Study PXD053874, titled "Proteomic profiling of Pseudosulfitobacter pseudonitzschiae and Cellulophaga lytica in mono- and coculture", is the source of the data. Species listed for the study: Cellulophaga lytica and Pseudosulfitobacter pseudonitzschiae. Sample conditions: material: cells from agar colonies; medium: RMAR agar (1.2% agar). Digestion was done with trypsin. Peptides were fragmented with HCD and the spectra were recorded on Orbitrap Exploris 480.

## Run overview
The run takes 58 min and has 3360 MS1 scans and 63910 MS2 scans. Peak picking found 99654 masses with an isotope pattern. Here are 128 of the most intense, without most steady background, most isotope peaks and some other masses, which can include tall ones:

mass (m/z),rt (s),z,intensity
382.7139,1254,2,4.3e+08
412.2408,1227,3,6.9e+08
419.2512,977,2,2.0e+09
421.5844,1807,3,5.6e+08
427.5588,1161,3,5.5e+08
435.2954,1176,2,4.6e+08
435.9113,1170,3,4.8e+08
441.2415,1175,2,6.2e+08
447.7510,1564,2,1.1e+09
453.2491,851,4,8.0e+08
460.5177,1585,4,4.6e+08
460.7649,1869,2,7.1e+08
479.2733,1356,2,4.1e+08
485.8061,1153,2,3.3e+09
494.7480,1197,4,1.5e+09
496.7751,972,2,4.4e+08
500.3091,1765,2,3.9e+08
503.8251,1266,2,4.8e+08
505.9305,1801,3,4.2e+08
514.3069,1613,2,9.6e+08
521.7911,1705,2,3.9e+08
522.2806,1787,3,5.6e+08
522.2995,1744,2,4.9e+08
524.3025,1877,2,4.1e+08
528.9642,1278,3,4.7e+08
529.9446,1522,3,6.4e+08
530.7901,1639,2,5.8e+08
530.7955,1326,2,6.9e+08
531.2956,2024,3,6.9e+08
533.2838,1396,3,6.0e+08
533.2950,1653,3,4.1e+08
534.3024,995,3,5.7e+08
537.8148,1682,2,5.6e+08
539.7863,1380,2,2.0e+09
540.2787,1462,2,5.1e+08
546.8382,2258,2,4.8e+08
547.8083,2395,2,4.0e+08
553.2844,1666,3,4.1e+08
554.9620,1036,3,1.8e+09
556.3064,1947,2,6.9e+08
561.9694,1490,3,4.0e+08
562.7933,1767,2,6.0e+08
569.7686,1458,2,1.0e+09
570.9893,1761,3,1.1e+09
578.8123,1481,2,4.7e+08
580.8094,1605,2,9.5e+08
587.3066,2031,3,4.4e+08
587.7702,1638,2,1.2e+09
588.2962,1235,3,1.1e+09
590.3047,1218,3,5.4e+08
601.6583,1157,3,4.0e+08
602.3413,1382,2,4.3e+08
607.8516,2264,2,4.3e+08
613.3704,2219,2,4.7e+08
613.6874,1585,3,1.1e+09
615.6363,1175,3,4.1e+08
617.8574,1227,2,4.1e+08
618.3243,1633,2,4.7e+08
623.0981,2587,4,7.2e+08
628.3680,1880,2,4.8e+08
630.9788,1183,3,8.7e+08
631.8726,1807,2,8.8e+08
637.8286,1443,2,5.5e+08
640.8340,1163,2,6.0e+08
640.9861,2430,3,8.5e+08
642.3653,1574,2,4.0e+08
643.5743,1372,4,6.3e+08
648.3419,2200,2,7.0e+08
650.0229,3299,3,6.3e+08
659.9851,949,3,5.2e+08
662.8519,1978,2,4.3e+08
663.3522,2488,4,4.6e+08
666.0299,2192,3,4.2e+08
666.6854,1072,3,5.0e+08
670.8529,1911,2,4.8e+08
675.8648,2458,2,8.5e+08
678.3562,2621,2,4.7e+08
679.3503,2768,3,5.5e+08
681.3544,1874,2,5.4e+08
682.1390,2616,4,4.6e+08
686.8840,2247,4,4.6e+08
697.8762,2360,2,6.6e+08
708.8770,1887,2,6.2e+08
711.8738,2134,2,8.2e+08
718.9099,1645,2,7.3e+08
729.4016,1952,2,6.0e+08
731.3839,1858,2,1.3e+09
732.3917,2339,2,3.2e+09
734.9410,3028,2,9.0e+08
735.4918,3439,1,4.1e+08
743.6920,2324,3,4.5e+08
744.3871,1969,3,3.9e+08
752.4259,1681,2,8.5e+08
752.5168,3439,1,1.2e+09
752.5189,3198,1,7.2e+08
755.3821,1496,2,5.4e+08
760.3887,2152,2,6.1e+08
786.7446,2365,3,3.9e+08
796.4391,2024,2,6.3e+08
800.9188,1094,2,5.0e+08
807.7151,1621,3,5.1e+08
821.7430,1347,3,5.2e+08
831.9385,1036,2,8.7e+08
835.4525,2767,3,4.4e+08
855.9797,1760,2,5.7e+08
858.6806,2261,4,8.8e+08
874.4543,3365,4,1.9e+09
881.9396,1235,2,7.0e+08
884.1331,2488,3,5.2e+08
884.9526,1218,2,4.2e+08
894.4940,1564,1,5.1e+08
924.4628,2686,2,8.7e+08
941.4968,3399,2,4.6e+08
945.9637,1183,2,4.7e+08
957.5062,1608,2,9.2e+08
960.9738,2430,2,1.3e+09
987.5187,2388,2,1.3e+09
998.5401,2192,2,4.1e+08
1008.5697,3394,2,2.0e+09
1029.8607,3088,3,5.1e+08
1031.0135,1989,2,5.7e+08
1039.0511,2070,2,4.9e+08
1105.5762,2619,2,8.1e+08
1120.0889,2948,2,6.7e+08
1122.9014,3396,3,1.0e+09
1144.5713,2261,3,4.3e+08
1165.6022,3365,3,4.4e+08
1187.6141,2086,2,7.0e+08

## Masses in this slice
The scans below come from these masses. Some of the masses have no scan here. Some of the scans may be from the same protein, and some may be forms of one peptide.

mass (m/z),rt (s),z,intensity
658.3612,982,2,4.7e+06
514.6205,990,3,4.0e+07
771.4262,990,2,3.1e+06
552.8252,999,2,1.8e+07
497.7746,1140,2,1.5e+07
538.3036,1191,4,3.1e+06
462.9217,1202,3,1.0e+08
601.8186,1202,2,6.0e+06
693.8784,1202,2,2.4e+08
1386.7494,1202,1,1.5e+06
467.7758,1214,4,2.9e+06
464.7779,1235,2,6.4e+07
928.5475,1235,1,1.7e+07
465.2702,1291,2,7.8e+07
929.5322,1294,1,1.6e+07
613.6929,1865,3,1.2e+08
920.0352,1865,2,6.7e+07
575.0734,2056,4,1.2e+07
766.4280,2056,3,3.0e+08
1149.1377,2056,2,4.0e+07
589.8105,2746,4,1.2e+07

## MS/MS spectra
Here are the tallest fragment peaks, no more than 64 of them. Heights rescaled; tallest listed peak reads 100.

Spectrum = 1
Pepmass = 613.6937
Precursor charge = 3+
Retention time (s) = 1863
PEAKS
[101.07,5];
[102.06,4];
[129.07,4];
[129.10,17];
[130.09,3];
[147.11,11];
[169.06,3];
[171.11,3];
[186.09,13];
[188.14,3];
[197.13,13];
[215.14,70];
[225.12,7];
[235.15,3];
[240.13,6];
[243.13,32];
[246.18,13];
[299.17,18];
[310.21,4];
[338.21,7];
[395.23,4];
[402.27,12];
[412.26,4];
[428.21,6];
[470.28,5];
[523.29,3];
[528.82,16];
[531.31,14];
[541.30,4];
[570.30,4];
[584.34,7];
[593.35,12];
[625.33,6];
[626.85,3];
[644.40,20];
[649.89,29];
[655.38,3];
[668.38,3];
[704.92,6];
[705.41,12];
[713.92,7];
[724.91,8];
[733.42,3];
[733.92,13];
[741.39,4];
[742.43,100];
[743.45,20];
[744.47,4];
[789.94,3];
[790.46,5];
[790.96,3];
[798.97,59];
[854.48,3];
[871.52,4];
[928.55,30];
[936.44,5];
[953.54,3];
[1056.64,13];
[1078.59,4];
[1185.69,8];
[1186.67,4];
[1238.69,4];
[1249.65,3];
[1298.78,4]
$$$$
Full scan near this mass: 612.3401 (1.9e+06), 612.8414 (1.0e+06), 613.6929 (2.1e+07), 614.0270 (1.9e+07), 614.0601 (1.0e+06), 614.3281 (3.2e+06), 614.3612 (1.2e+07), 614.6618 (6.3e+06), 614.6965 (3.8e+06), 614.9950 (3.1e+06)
Peak labels: y1 at 147.11, y2 at 246.18, y4 at 402.27, y5 at 531.31, y6 at 644.40, y8 at 871.52, y9 at 928.55, y10 at 1056.64, y10^2 at 528.82, y11 at 1185.69, y11^2 at 593.35, y12^2 at 649.89, y13^2 at 713.92, y14^2 at 742.43, y15^2 at 798.97, b2 at 243.13, b5 at 541.30, y1-H2O at 129.10, y1-NH3 at 130.09, y11-H2O^2 at 584.34, y13-H2O^2 at 704.92, y13-NH3^2 at 705.41, y14-H2O^2 at 733.42, y14-NH3^2 at 733.92, y15-NH3^2 at 790.46, b2-H2O at 225.12, b3-H2O at 338.21, b4-H2O at 395.23, b5-H2O at 523.29, b10-H2O at 1078.59, a1 at 102.06, a2 at 215.14, internal-IG at 171.11, internal-GQ at 186.09, internal-IGQ at 299.17, internal-IIGQ at 412.26, internal-GQLE at 428.21, imm(Q) at 101.07
Peptide call: EIIGQLEKGQVLEGVVK, probability 0.99
Protein: Small ribosomal subunit protein bS1 (Celly_0178, F0RGI8)

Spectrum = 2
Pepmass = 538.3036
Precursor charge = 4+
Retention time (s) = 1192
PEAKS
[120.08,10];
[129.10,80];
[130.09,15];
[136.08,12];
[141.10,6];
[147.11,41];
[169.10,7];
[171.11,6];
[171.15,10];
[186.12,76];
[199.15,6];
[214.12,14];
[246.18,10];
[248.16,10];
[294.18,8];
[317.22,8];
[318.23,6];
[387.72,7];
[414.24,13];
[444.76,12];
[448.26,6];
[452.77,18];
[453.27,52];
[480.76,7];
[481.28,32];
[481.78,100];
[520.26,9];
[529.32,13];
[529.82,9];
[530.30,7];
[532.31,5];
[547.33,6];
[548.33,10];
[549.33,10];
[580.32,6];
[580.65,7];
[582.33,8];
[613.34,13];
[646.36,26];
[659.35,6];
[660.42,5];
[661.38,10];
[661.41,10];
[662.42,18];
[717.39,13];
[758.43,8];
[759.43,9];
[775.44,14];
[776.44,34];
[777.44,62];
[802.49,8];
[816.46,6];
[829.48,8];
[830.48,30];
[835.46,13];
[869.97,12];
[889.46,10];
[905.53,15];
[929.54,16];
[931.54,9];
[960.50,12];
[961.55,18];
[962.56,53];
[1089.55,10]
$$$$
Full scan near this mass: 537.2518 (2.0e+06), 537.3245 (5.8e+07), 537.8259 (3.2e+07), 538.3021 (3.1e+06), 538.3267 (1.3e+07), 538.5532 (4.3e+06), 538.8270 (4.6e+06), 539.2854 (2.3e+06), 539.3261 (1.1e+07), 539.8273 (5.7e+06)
Peak labels: y1 at 147.11, y4 at 532.31, y6^2 at 387.72, y7 at 889.46, y8 at 960.50, y9 at 1089.55, y15^2 at 869.97, y15^3 at 580.32, y16^3 at 613.34, y17^3 at 646.36, b2 at 214.12, y1-H2O at 129.10, y1-NH3 at 130.09, b5-H2O at 481.28, b9-NH3 at 931.54, a2 at 186.12
Peptide call: NVVVSHKALIEADIEEQKK, probability 0.99
Protein: Small ribosomal subunit protein bS1 (Celly_0178, F0RGI8)
Probably mixed in: IGKDIVMAVK (2+, m/z 537.32): b2 at 171.11, y2 at 246.18, y3 at 317.22, b4 at 414.24, y6 at 660.42, y7 at 775.44

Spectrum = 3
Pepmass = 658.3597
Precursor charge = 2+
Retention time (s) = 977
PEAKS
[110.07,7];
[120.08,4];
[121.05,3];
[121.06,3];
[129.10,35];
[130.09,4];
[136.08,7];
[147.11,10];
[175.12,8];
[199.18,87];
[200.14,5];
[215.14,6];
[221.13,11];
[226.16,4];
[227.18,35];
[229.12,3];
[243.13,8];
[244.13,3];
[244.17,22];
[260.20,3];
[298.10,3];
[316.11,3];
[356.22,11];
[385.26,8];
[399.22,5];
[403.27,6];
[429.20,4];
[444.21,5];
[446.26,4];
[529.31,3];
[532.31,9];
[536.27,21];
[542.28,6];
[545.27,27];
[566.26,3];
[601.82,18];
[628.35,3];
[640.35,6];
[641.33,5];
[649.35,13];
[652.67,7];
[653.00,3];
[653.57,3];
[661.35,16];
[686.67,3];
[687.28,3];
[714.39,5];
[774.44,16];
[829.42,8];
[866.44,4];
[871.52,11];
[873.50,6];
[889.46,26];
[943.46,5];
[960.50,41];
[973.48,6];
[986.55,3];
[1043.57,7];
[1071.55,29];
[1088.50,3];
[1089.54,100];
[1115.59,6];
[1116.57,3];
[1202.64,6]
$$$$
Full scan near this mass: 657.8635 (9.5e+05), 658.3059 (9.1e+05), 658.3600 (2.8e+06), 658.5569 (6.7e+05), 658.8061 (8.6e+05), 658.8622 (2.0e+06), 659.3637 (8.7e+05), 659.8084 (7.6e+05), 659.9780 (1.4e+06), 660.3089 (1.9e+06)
Compared with scan 2, this peptide measures about 834.48 Da lighter. Recurring here: that scan's y1, y4, y7, y8 and y9.
Peak labels: y1 at 147.11, y3 at 403.27, y4 at 532.31, y5 at 661.35, y6 at 774.44, y7 at 889.46, y8 at 960.50, y9 at 1089.54, y9^2 at 545.27, y10 at 1202.64, y10^2 at 601.82, b2 at 227.18, b3 at 356.22, b5 at 542.28, y1-H2O at 129.10, y1-NH3 at 130.09, y3-H2O at 385.26, y9-H2O^2 at 536.27, a2 at 199.18, precursor-H2O^2 at 649.35, internal-IE-CO at 215.14, internal-DI at 229.12, internal-IE at 243.13, internal-EAD-H2O at 298.10, internal-EAD at 316.11, internal-IEAD at 429.20
Peptide call: LIEADIEEQKK, probability 0.99
Protein: Small ribosomal subunit protein bS1 (Celly_0178, F0RGI8)

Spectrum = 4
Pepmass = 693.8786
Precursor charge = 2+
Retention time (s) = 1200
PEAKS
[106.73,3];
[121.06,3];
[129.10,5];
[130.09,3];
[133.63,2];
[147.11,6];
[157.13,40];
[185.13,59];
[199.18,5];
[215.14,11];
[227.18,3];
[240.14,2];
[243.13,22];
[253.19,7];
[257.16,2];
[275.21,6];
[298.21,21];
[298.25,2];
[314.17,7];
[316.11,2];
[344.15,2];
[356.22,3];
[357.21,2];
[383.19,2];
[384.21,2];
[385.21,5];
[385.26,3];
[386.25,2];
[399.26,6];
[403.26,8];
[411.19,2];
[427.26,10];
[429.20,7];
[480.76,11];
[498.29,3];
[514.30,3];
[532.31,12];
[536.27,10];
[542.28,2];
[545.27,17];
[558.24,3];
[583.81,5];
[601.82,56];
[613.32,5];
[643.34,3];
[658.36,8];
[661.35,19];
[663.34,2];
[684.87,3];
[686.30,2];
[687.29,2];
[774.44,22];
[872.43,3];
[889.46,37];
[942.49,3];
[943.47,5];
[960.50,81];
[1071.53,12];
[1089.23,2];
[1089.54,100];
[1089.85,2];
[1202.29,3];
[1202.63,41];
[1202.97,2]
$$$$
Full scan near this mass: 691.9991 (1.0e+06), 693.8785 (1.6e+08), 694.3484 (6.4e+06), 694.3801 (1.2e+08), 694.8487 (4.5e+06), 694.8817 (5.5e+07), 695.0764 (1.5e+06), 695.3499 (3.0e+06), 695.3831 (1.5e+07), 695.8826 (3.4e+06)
Compared with scan 3, the neutral mass is about 71.04 Da heavier. Shared peaks include that scan's y5, y6, y7, y8, y9, y9^2, y10 and y10^2. Shifted by that mass: scan 3's b2 to 298.21 (b3 here), b3 to 427.26 (b4 here), b5 to 613.32 (b6 here).
Peak labels: y1 at 147.11, y2 at 275.21, y3 at 403.26, y4 at 532.31, y5 at 661.35, y6 at 774.44, y7 at 889.46, y8 at 960.50, y8^2 at 480.76, y9 at 1089.54, y9^2 at 545.27, y10 at 1202.63, y10^2 at 601.82, y11^2 at 658.36, b2 at 185.13, b3 at 298.21, b4 at 427.26, b5 at 498.29, b6 at 613.32, y1-H2O at 129.10, y1-NH3 at 130.09, y4-H2O at 514.30, y5-H2O at 643.34, y7-NH3 at 872.43, y8-H2O at 942.49, y8-NH3 at 943.47, y9-H2O at 1071.53, y9-H2O^2 at 536.27, a2 at 157.13, a4 at 399.26, precursor-H2O^2 at 684.87, internal-LI-CO at 199.18, internal-IE-CO at 215.14, internal-LI at 227.18, internal-IE at 243.13, internal-QK at 257.16, internal-IEA at 314.17, internal-EAD at 316.11, internal-LIE at 356.22, internal-IEAD at 429.20
Peptide call: ALIEADIEEQKK, probability 0.99
Protein: Small ribosomal subunit protein bS1 (Celly_0178, F0RGI8)

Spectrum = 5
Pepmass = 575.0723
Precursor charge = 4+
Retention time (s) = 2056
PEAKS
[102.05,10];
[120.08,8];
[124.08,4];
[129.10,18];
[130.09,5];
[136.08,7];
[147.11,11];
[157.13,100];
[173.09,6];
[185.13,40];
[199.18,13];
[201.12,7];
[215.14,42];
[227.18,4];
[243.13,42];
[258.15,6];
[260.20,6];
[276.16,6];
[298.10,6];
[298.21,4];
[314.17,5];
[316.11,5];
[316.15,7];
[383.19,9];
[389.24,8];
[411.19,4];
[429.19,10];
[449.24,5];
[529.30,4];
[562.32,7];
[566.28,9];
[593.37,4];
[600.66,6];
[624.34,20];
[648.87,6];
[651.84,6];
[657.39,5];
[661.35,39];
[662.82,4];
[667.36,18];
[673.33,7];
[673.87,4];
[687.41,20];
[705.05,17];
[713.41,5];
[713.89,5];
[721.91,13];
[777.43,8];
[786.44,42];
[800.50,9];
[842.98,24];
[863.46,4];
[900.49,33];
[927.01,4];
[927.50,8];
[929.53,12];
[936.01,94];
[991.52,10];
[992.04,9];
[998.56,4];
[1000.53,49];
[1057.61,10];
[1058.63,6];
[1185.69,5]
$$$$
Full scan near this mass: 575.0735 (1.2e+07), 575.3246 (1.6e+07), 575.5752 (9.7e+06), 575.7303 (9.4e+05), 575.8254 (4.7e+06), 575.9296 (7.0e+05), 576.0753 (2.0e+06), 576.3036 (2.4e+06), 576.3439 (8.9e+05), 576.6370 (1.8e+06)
Against scan 4, this peptide measures about 910.52 Da heavier. Shared peaks include that scan's b2, b3 and y1. Moved by the same mass, divided by the ion's charge: scan 4's y8^2 to 936.01 (y16^2 here), y9^2 to 1000.53 (y17^2 here).
Peak labels: y1 at 147.11, y2 at 276.16, y3 at 389.24, y6 at 687.41, y7 at 800.50, y8 at 929.53, y10^2 at 593.37, y11^2 at 657.39, y12^2 at 721.91, y13^2 at 786.44, y14^2 at 842.98, y14^3 at 562.32, y15^2 at 900.49, y15^3 at 600.66, y16^2 at 936.01, y16^3 at 624.34, y17^2 at 1000.53, y17^3 at 667.36, y18^3 at 705.05, b2 at 185.13, b3 at 298.21, y1-H2O at 129.10, y1-NH3 at 130.09, y2-H2O at 258.15, y11-NH3^2 at 648.87, y12-NH3^2 at 713.41, y13-H2O^2 at 777.43, y16-H2O^2 at 927.01, y16-NH3^2 at 927.50, y17-H2O^2 at 991.52, a2 at 157.13, internal-LI-CO at 199.18, internal-IE-CO at 215.14, internal-LI at 227.18, internal-IE at 243.13, internal-EAD-H2O at 298.10, internal-IEA at 314.17, internal-EAD at 316.11, imm(E) at 102.05
Peptide call: ALIEADIEEQKKEIIGQLEK, probability 0.99
Protein: Small ribosomal subunit protein bS1 (Celly_0178, F0RGI8)

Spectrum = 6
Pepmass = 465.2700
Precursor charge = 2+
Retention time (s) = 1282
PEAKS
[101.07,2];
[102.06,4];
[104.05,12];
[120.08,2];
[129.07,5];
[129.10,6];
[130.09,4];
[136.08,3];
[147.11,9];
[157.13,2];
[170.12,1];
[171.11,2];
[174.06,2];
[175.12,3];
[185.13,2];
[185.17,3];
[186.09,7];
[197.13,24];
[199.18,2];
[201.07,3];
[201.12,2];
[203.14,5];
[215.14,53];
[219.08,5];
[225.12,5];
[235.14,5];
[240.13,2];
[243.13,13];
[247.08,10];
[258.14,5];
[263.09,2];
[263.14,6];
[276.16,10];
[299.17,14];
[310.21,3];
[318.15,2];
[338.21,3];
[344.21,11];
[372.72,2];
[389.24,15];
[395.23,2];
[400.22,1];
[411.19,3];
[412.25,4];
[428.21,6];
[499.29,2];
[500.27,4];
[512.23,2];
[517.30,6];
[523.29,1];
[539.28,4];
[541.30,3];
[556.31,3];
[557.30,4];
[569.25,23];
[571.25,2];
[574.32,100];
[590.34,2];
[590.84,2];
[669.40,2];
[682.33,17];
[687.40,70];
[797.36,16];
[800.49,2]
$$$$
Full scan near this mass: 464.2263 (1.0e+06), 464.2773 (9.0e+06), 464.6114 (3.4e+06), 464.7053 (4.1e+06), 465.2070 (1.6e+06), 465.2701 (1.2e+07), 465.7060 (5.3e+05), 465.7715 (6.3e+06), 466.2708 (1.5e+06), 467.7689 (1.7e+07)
Against scan 1, this peptide measures about 909.53 Da lighter. The peaks in common include scan 1's b2, b5 and y1. Moved by the same mass, divided by the ion's charge: scan 1's y11 to 276.16 (y2 here), y15^2 to 344.21 (y6^2 here).
Peak labels: y1 at 147.11, y2 at 276.16, y3 at 389.24, y4 at 517.30, y5 at 574.32, y6 at 687.40, y6^2 at 344.21, y7 at 800.49, b2 at 243.13, b5 at 541.30, y1-H2O at 129.10, y1-NH3 at 130.09, y2-H2O at 258.14, y4-H2O at 499.29, y4-NH3 at 500.27, y5-H2O at 556.31, y5-NH3 at 557.30, y6-H2O at 669.40, b2-H2O at 225.12, b4-H2O at 395.23, b5-H2O at 523.29, a1 at 102.06, a2 at 215.14, internal-IG at 171.11, internal-GQ at 186.09, internal-IGQ at 299.17, internal-IIGQ at 412.25, internal-GQLE at 428.21, imm(Q) at 101.07
Peptide call: EIIGQLEK, probability 0.99
Protein: Small ribosomal subunit protein bS1 (Celly_0178, F0RGI8)

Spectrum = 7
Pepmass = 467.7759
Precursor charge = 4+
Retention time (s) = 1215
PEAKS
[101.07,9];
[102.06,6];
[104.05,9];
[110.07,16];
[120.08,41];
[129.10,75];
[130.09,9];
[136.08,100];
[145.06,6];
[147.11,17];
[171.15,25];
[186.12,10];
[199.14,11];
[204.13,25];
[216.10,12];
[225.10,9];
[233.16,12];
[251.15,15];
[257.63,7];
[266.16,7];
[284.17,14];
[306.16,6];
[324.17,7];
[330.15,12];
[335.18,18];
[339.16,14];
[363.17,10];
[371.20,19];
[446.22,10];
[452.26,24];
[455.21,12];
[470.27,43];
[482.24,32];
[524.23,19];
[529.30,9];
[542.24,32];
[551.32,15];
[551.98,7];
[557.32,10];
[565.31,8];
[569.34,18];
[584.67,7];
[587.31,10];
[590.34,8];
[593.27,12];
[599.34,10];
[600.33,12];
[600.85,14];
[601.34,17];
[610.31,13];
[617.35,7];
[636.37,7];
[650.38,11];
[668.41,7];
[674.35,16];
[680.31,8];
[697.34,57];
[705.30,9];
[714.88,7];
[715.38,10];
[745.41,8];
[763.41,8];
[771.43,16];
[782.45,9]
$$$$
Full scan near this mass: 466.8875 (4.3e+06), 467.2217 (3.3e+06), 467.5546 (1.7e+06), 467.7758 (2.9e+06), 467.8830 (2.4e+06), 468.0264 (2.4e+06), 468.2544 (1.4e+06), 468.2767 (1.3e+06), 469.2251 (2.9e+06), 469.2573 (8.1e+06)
Peak labels: y1 at 147.11, y2 at 284.17, y3 at 371.20, y4 at 470.27, y5 at 569.34, y6 at 668.41, y7 at 782.45, y9^2 at 529.30, y12^2 at 714.88, y13^2 at 771.43, y14^3 at 557.32, y15^3 at 590.34, b2 at 199.14, b10^2 at 600.85, b11^2 at 650.38, y1-H2O at 129.10, y1-NH3 at 130.09, y2-H2O at 266.16, y4-H2O at 452.26, a2 at 171.15, internal-VSH-H2O at 306.16, internal-VSH at 324.17, imm(Q) at 101.07, imm(E) at 102.06, imm(H) at 110.07, imm(F) at 120.08, y12^2 isotope at 715.38
Peptide call: VVKINQEFKNVVVSHK, probability 0.99
Protein: Small ribosomal subunit protein bS1 (Celly_0178, F0RGI8)

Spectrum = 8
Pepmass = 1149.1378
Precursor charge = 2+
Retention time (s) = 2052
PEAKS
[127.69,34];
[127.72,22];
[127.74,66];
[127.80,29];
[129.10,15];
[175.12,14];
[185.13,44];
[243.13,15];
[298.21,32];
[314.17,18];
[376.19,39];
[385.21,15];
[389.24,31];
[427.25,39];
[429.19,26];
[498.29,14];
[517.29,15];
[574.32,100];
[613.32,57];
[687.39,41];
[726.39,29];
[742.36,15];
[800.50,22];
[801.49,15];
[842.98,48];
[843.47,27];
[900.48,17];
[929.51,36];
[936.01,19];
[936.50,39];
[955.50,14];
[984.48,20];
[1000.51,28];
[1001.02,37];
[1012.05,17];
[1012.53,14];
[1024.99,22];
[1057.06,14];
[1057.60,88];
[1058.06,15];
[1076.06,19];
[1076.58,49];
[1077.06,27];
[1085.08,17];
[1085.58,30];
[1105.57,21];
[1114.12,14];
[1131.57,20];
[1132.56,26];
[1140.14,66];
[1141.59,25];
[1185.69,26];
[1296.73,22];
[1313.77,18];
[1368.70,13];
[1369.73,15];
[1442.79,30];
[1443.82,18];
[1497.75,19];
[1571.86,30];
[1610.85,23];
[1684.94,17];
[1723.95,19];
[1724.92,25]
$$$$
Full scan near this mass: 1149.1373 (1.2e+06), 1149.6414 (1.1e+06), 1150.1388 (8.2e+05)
Same neutral mass as scan 5, at another charge and at about the same time. Recurring here: scan 5's y3, y6, y7, y8, y14^2, y15^2, y16^2 and y17^2.
Peak labels: y3 at 389.24, y4 at 517.29, y5 at 574.32, y6 at 687.39, y7 at 800.50, y8 at 929.51, y9 at 1057.60, y10 at 1185.69, y11 at 1313.77, y12 at 1442.79, y13 at 1571.86, y14 at 1684.94, y14^2 at 842.98, y15^2 at 900.48, y16^2 at 936.01, y17^2 at 1000.51, y18^2 at 1057.06, b2 at 185.13, b3 at 298.21, b4 at 427.25, b5 at 498.29, b6 at 613.32, b7 at 726.39, b9 at 984.48, b12 at 1368.70, b13 at 1497.75, b14 at 1610.85, b15 at 1723.95, b19^2 at 1076.06, y1-H2O at 129.10, y11-NH3 at 1296.73, precursor-H2O^2 at 1140.14, internal-IE at 243.13, internal-IEA at 314.17, internal-IEAD at 429.19, y17^2 isotope at 1001.02
Peptide call: ALIEADIEEQKKEIIGQLEK, probability 0.99
Protein: Small ribosomal subunit protein bS1 (Celly_0178, F0RGI8)

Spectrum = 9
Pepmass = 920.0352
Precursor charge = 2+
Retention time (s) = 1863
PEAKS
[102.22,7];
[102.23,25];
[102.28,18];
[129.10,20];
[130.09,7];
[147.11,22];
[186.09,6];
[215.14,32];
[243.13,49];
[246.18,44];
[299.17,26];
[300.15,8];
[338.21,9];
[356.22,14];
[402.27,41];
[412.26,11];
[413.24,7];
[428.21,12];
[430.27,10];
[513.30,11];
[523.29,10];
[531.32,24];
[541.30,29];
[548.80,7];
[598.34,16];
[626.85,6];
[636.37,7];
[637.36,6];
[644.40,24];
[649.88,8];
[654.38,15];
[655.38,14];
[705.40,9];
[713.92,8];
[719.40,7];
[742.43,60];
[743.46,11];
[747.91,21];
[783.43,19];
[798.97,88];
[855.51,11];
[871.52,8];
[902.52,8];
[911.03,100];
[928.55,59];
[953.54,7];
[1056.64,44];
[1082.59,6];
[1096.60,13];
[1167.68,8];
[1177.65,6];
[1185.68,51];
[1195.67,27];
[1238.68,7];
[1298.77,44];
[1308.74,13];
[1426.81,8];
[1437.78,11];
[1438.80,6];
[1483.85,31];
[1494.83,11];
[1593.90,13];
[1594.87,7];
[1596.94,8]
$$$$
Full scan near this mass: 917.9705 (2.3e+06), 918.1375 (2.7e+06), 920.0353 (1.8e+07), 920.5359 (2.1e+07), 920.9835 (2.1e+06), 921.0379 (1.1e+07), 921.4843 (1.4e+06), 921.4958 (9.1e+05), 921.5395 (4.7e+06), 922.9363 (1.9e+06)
The same neutral mass as scan 1, at another charge and at about the same time. Recurring here: that scan's y8, y9, y10, y11, y12^2, y13^2, y14^2 and y15^2.
Peak labels: y1 at 147.11, y2 at 246.18, y4 at 402.27, y5 at 531.32, y6 at 644.40, y7 at 743.46, y8 at 871.52, y9 at 928.55, y10 at 1056.64, y11 at 1185.68, y12 at 1298.77, y12^2 at 649.88, y13 at 1426.81, y13^2 at 713.92, y14 at 1483.85, y14^2 at 742.43, y15 at 1596.94, y15^2 at 798.97, y16^2 at 855.51, b2 at 243.13, b3 at 356.22, b4 at 413.24, b5 at 541.30, b6 at 654.38, b7 at 783.43, b10 at 1096.60, b10^2 at 548.80, b11 at 1195.67, b11^2 at 598.34, b12 at 1308.74, b13 at 1437.78, b13^2 at 719.40, b14 at 1494.83, b14^2 at 747.91, b15 at 1593.90, y1-H2O at 129.10, y1-NH3 at 130.09, y5-H2O at 513.30, y11-H2O at 1167.68, y13-NH3^2 at 705.40, b3-H2O at 338.21, b5-H2O at 523.29, b6-H2O at 636.37, b6-NH3 at 637.36, b11-H2O at 1177.65, a2 at 215.14, precursor-H2O^2 at 911.03, internal-GQ at 186.09, internal-IGQ at 299.17, internal-LEG at 300.15, internal-IIGQ at 412.26, internal-GQLE at 428.21
Peptide call: EIIGQLEKGQVLEGVVK, probability 0.99
Protein: Small ribosomal subunit protein bS1 (Celly_0178, F0RGI8)

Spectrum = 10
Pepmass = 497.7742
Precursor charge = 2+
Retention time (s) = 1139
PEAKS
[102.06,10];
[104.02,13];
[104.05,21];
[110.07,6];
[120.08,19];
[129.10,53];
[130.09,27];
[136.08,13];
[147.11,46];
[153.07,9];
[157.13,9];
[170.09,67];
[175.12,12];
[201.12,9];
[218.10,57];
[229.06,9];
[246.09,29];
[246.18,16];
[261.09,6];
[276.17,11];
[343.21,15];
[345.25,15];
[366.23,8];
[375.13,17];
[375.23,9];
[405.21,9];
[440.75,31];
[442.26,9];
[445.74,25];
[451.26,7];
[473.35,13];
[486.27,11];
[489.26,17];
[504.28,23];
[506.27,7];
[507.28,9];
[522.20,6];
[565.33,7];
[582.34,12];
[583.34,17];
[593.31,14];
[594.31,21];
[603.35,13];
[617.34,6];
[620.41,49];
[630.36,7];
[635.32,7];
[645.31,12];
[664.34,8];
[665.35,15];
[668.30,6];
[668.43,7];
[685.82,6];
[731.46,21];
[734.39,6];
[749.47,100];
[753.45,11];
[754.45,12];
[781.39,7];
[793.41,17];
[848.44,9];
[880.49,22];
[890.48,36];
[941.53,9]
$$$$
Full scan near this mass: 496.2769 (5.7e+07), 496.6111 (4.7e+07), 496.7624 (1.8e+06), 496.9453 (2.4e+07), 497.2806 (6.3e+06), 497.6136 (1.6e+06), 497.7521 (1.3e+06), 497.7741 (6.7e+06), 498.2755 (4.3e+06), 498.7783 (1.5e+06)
Peak labels: y1 at 147.11, y2 at 246.18, y3 at 345.25, y4 at 473.35, y5 at 620.41, y6^2 at 375.23, y7 at 880.49, y7^2 at 440.75, b2 at 246.09, b3 at 375.13, b4 at 522.20, b7 at 848.44, y1-H2O at 129.10, y1-NH3 at 130.09, y6-H2O^2 at 366.23, b2-NH3 at 229.06, a2 at 218.10, precursor-NH3^2 at 489.26, internal-ME at 261.09, internal-FK at 276.17, internal-EFK at 405.21, internal-EFKV at 504.28, imm(E) at 102.06, imm(M) at 104.05, imm(F) at 120.08
Peptide call: NMEFKVVK, probability 0.99
Protein: Small ribosomal subunit protein bS1 (Celly_0178, F0RGI8)
Probably mixed in: LRAPGSIGAASYPAR (3+, m/z 496.28): y1 at 175.12, y3 at 343.21, y4 at 506.27, b6 at 582.34, y5 at 593.31

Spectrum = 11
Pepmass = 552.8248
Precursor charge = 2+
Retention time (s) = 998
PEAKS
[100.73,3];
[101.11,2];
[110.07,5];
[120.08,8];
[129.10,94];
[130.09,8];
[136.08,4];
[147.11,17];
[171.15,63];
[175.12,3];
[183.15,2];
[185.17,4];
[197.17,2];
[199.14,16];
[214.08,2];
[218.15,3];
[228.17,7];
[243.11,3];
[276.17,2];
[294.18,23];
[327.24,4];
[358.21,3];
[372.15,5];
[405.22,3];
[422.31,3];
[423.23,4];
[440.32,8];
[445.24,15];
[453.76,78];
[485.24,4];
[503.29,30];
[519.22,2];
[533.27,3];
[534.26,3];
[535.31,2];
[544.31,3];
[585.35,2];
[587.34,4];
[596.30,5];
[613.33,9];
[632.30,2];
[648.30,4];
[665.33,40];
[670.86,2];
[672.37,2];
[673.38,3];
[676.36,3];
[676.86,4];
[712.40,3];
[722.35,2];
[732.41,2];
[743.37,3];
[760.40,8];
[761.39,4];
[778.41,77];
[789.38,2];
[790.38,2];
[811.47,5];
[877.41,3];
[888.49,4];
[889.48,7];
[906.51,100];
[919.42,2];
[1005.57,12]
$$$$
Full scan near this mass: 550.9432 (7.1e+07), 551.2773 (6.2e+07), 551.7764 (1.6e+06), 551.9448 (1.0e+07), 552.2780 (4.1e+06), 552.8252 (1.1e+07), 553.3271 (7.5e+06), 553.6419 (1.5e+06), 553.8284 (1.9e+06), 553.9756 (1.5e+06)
Peak labels: y1 at 147.11, y2 at 294.18, y3 at 423.23, y5 at 665.33, y6 at 778.41, y7 at 906.51, y7^2 at 453.76, y8 at 1005.57, y8^2 at 503.29, b2 at 199.14, b3 at 327.24, b4 at 440.32, b7 at 811.47, y1-H2O at 129.10, y1-NH3 at 130.09, y2-H2O at 276.17, y4-H2O at 533.27, y4-NH3 at 534.26, y5-NH3 at 648.30, y6-H2O at 760.40, y6-NH3 at 761.39, y7-H2O at 888.49, y7-NH3 at 889.48, y7-NH3^2 at 445.24, b4-H2O at 422.31, a2 at 171.15, precursor-NH3^2 at 544.31, internal-VK at 228.17, internal-NQ at 243.11, internal-NQE at 372.15, internal-INQE at 485.24, imm(K) at 101.11, imm(F) at 120.08
Peptide call: VVKINQEFK, probability 0.99
Protein: Small ribosomal subunit protein bS1 (Celly_0178, F0RGI8)

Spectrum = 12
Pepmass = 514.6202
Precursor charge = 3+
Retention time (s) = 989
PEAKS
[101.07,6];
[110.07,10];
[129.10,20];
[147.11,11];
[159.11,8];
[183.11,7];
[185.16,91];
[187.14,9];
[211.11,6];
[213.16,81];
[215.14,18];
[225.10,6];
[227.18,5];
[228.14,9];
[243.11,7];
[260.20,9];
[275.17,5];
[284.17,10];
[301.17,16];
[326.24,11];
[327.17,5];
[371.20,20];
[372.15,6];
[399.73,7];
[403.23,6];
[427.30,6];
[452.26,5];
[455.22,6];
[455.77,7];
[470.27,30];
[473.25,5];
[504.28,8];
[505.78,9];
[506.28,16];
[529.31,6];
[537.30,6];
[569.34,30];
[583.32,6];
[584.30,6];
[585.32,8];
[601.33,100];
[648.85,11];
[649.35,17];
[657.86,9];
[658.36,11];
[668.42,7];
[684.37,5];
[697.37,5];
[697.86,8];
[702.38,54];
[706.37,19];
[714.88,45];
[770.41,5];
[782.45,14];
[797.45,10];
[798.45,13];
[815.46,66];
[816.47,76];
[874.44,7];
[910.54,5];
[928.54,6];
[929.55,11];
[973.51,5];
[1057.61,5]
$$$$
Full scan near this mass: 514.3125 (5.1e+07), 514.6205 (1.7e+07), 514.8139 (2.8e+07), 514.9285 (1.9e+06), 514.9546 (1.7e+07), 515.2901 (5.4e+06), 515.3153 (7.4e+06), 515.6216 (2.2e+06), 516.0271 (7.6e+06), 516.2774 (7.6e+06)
Relative to scan 7, the neutral mass is about 326.24 Da lighter. Recurring here: that scan's y1, y2, y3, y4, y5, y7, y9^2 and y12^2.
Peak labels: y1 at 147.11, y2 at 284.17, y3 at 371.20, y4 at 470.27, y5 at 569.34, y7 at 782.45, y8 at 910.54, y8^2 at 455.77, y9 at 1057.61, y9^2 at 529.31, y11^2 at 657.86, y12^2 at 714.88, b2 at 228.14, b7 at 874.44, b8 at 973.51, y1-H2O at 129.10, y4-H2O at 452.26, y10-NH3^2 at 585.32, y11-H2O^2 at 648.85, y11-NH3^2 at 649.35, y12-NH3^2 at 706.37, b2-NH3 at 211.11, internal-NQE at 372.15, imm(Q) at 101.07, imm(H) at 110.07, y11^2 isotope at 658.36
Peptide call: INQEFKNVVVSHK, probability 0.99
Protein: Small ribosomal subunit protein bS1 (Celly_0178, F0RGI8)
Probably mixed in: VLLTPTQQK (2+, m/z 514.31): b2 at 213.16, y2 at 275.17, b3 at 326.24, y3 at 403.23, y4 at 504.28, y5 at 601.33, y6 at 702.38, y7 at 815.46, y8 at 928.54

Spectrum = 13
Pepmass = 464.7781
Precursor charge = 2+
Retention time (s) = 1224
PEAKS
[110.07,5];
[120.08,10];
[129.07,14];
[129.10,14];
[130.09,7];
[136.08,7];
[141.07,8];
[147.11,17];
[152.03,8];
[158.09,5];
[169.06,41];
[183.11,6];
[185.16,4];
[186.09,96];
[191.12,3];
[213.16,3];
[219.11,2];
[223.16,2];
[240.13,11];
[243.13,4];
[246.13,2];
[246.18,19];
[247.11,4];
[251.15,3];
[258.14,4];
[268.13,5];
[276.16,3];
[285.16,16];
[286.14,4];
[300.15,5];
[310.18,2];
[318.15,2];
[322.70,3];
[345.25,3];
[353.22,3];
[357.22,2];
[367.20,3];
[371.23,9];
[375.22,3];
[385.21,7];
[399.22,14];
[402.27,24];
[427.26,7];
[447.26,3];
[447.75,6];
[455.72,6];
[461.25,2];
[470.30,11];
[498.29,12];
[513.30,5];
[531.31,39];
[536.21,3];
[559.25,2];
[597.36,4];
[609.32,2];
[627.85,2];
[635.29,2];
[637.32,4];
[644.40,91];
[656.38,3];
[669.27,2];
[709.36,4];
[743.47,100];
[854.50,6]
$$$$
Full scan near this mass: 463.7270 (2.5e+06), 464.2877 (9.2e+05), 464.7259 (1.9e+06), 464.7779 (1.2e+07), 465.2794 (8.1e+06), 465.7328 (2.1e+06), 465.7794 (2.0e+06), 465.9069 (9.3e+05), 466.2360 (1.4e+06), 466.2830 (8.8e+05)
Compared with scan 9, the neutral mass is about 910.51 Da lighter. The peaks in common include scan 9's y1, y2, y4, y5, y6 and y7. Shifted by that mass: scan 9's b10 to 186.09 (b2 here), b11 to 285.16 (b3 here).
Peak labels: y1 at 147.11, y2 at 246.18, y3 at 345.25, y4 at 402.27, y5 at 531.31, y6 at 644.40, y6^2 at 322.70, y7 at 743.47, b2 at 186.09, b3 at 285.16, y1-H2O at 129.10, y1-NH3 at 130.09, y5-H2O at 513.30, y8-NH3 at 854.50, y8-H2O^2 at 427.26, b2-NH3 at 169.06, b3-NH3 at 268.13, a2 at 158.09, internal-VL-CO at 185.16, internal-VL at 213.16, internal-LE at 243.13, internal-EGV at 286.14, internal-LEG at 300.15, internal-EGVV at 385.21, internal-VLEG at 399.22
Peptide call: GQVLEGVVK, probability 0.99
Protein: Small ribosomal subunit protein bS1 (Celly_0178, F0RGI8)

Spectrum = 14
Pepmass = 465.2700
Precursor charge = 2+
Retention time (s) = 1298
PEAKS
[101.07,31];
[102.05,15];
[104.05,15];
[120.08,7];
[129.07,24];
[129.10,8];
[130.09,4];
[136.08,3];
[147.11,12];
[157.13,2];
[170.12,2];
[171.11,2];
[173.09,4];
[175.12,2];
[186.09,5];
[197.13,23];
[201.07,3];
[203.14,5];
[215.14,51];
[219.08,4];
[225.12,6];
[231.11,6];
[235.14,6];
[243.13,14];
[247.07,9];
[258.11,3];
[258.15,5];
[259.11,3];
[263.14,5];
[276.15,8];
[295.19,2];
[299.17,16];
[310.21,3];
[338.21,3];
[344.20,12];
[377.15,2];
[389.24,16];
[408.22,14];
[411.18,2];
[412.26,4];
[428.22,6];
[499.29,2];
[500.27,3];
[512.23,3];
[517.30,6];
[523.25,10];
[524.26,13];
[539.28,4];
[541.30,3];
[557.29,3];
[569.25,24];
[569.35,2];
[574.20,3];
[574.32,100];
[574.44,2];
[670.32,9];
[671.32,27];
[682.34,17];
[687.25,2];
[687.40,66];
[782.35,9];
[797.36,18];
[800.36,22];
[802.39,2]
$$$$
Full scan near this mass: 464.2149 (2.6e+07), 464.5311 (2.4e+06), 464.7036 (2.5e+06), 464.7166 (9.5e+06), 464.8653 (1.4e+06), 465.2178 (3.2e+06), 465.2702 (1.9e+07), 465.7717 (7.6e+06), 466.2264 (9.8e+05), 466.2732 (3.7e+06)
The same precursor as scan 6 and at about the same time. The peaks in common include that scan's b5, y1, y2, y3, y4, y5, y6 and y6^2.
Peak labels: y1 at 147.11, y2 at 276.15, y3 at 389.24, y4 at 517.30, y5 at 574.32, y6 at 687.40, y6^2 at 344.20, b2 at 243.13, b5 at 541.30, y1-H2O at 129.10, y1-NH3 at 130.09, y2-H2O at 258.15, y4-H2O at 499.29, y4-NH3 at 500.27, y5-NH3 at 557.29, b2-H2O at 225.12, b3-H2O at 338.21, a1 at 102.05, a2 at 215.14, internal-IG at 171.11, internal-GQ at 186.09, internal-IGQ at 299.17, internal-IIGQ at 412.26, internal-GQLE at 428.22, imm(Q) at 101.07
Peptide call: EIIGQLEK, probability 0.99
Protein: Small ribosomal subunit protein bS1 (Celly_0178, F0RGI8)

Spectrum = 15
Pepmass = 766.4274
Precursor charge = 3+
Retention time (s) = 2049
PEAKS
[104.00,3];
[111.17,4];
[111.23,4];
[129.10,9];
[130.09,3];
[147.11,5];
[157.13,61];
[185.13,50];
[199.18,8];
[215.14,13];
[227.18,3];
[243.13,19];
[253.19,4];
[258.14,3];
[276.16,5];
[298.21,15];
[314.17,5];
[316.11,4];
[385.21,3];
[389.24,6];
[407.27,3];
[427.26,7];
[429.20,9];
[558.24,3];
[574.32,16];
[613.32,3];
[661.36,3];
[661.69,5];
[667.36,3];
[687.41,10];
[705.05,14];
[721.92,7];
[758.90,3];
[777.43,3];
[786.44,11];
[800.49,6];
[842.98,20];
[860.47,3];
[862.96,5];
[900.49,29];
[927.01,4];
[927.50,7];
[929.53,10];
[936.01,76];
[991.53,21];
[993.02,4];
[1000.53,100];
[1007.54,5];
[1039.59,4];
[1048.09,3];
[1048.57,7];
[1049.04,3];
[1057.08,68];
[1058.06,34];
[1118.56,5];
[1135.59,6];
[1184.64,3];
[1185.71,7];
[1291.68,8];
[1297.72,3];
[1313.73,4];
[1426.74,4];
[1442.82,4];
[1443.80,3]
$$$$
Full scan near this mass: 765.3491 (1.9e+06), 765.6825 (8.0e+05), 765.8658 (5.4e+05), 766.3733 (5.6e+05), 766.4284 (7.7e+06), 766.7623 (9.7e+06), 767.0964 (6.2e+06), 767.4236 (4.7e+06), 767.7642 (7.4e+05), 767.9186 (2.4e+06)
Same neutral mass as scan 5, at another charge and at about the same time. Recurring here: scan 5's y12^2, y13^2, y14^2, y15^2, y16^2, y17^2, y17^3 and y18^3.
Peak labels: y1 at 147.11, y2 at 276.16, y3 at 389.24, y5 at 574.32, y6 at 687.41, y7 at 800.49, y8 at 929.53, y10 at 1185.71, y12 at 1442.82, y12^2 at 721.92, y13^2 at 786.44, y14^2 at 842.98, y15^2 at 900.49, y16^2 at 936.01, y17^2 at 1000.53, y17^3 at 667.36, y18^2 at 1057.08, y18^3 at 705.05, b2 at 185.13, b3 at 298.21, b4 at 427.26, b6 at 613.32, y1-H2O at 129.10, y1-NH3 at 130.09, y2-H2O at 258.14, y13-H2O^2 at 777.43, y16-H2O^2 at 927.01, y16-NH3^2 at 927.50, y17-H2O^2 at 991.53, y18-NH3^2 at 1048.57, a2 at 157.13, internal-LI-CO at 199.18, internal-IE-CO at 215.14, internal-LI at 227.18, internal-IE at 243.13, internal-IEA at 314.17, internal-EAD at 316.11, internal-IEAD at 429.20
Peptide call: ALIEADIEEQKKEIIGQLEK, probability 0.99
Protein: Small ribosomal subunit protein bS1 (Celly_0178, F0RGI8)

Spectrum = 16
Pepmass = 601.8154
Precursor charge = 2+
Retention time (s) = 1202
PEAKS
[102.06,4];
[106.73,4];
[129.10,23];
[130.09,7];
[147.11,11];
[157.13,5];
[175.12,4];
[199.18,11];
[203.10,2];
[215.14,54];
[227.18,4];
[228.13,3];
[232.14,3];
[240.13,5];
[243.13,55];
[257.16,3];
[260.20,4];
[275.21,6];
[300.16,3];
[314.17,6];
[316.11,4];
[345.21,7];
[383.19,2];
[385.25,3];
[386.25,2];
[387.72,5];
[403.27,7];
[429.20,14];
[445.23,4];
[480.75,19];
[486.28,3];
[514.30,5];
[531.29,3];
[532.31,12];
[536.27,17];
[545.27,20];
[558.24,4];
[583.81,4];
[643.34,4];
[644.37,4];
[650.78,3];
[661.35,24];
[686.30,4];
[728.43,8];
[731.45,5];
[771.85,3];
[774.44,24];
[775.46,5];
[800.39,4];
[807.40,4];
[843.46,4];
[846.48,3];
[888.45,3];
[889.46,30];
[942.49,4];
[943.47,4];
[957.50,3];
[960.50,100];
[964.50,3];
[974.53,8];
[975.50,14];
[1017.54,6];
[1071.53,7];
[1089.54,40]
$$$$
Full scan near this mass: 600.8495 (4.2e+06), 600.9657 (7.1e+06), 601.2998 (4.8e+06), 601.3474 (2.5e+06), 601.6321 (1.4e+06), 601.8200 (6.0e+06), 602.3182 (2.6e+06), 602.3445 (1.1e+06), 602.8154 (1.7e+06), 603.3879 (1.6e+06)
Relative to scan 3, this peptide measures about 113.09 Da lighter. Recurring here: scan 3's y3, y4, y5, y6, y7, y8, y9 and y9^2. Shifted by that mass: scan 3's b3 to 243.13 (b2 here), b5 to 429.20 (b4 here).
Peak labels: y1 at 147.11, y2 at 275.21, y3 at 403.27, y4 at 532.31, y5 at 661.35, y6 at 774.44, y6^2 at 387.72, y7 at 889.46, y7^2 at 445.23, y8 at 960.50, y8^2 at 480.75, y9 at 1089.54, y9^2 at 545.27, b2 at 243.13, b3 at 314.17, b4 at 429.20, y1-H2O at 129.10, y1-NH3 at 130.09, y3-H2O at 385.25, y4-H2O at 514.30, y5-H2O at 643.34, y8-H2O at 942.49, y8-NH3 at 943.47, y9-H2O at 1071.53, y9-H2O^2 at 536.27, a2 at 215.14, internal-QK at 257.16, internal-ADI at 300.16, internal-EAD at 316.11, imm(E) at 102.06
Peptide call: IEADIEEQKK, probability 0.90
Protein: Small ribosomal subunit protein bS1 (Celly_0178, F0RGI8)

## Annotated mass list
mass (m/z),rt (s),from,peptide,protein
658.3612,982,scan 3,LIEADIEEQKK,Small ribosomal subunit protein bS1 (F0RGI8)
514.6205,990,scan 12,INQEFKNVVVSHK,Small ribosomal subunit protein bS1 (F0RGI8)
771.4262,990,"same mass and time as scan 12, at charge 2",INQEFKNVVVSHK,Small ribosomal subunit protein bS1 (F0RGI8)
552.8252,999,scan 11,VVKINQEFK,Small ribosomal subunit protein bS1 (F0RGI8)
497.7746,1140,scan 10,NMEFKVVK,Small ribosomal subunit protein bS1 (F0RGI8)
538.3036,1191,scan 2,NVVVSHKALIEADIEEQKK,Small ribosomal subunit protein bS1 (F0RGI8)
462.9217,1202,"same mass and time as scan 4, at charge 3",ALIEADIEEQKK,Small ribosomal subunit protein bS1 (F0RGI8)
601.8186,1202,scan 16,IEADIEEQKK,Small ribosomal subunit protein bS1 (F0RGI8)
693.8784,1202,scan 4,ALIEADIEEQKK,Small ribosomal subunit protein bS1 (F0RGI8)
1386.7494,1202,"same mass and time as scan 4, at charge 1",ALIEADIEEQKK,Small ribosomal subunit protein bS1 (F0RGI8)
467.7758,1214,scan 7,VVKINQEFKNVVVSHK,Small ribosomal subunit protein bS1 (F0RGI8)
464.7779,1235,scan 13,GQVLEGVVK,Small ribosomal subunit protein bS1 (F0RGI8)
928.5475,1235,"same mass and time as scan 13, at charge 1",GQVLEGVVK,Small ribosomal subunit protein bS1 (F0RGI8)
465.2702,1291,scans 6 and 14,EIIGQLEK,Small ribosomal subunit protein bS1 (F0RGI8)
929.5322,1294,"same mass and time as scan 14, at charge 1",EIIGQLEK,Small ribosomal subunit protein bS1 (F0RGI8)
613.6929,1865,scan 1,EIIGQLEKGQVLEGVVK,Small ribosomal subunit protein bS1 (F0RGI8)
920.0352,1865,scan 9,EIIGQLEKGQVLEGVVK,Small ribosomal subunit protein bS1 (F0RGI8)
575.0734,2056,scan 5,ALIEADIEEQKKEIIGQLEK,Small ribosomal subunit protein bS1 (F0RGI8)
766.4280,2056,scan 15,ALIEADIEEQKKEIIGQLEK,Small ribosomal subunit protein bS1 (F0RGI8)
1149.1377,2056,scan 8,ALIEADIEEQKKEIIGQLEK,Small ribosomal subunit protein bS1 (F0RGI8)
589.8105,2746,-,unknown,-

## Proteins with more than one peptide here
- Scans 1, 2, 3, 4, 5, 6, 7, 8, 9, 10, 11, 12, 13, 14, 15 and 16: 12 peptides of Small ribosomal subunit protein bS1 (Celly_0178, F0RGI8). These scans cover residues 196-245 of its 610 residues.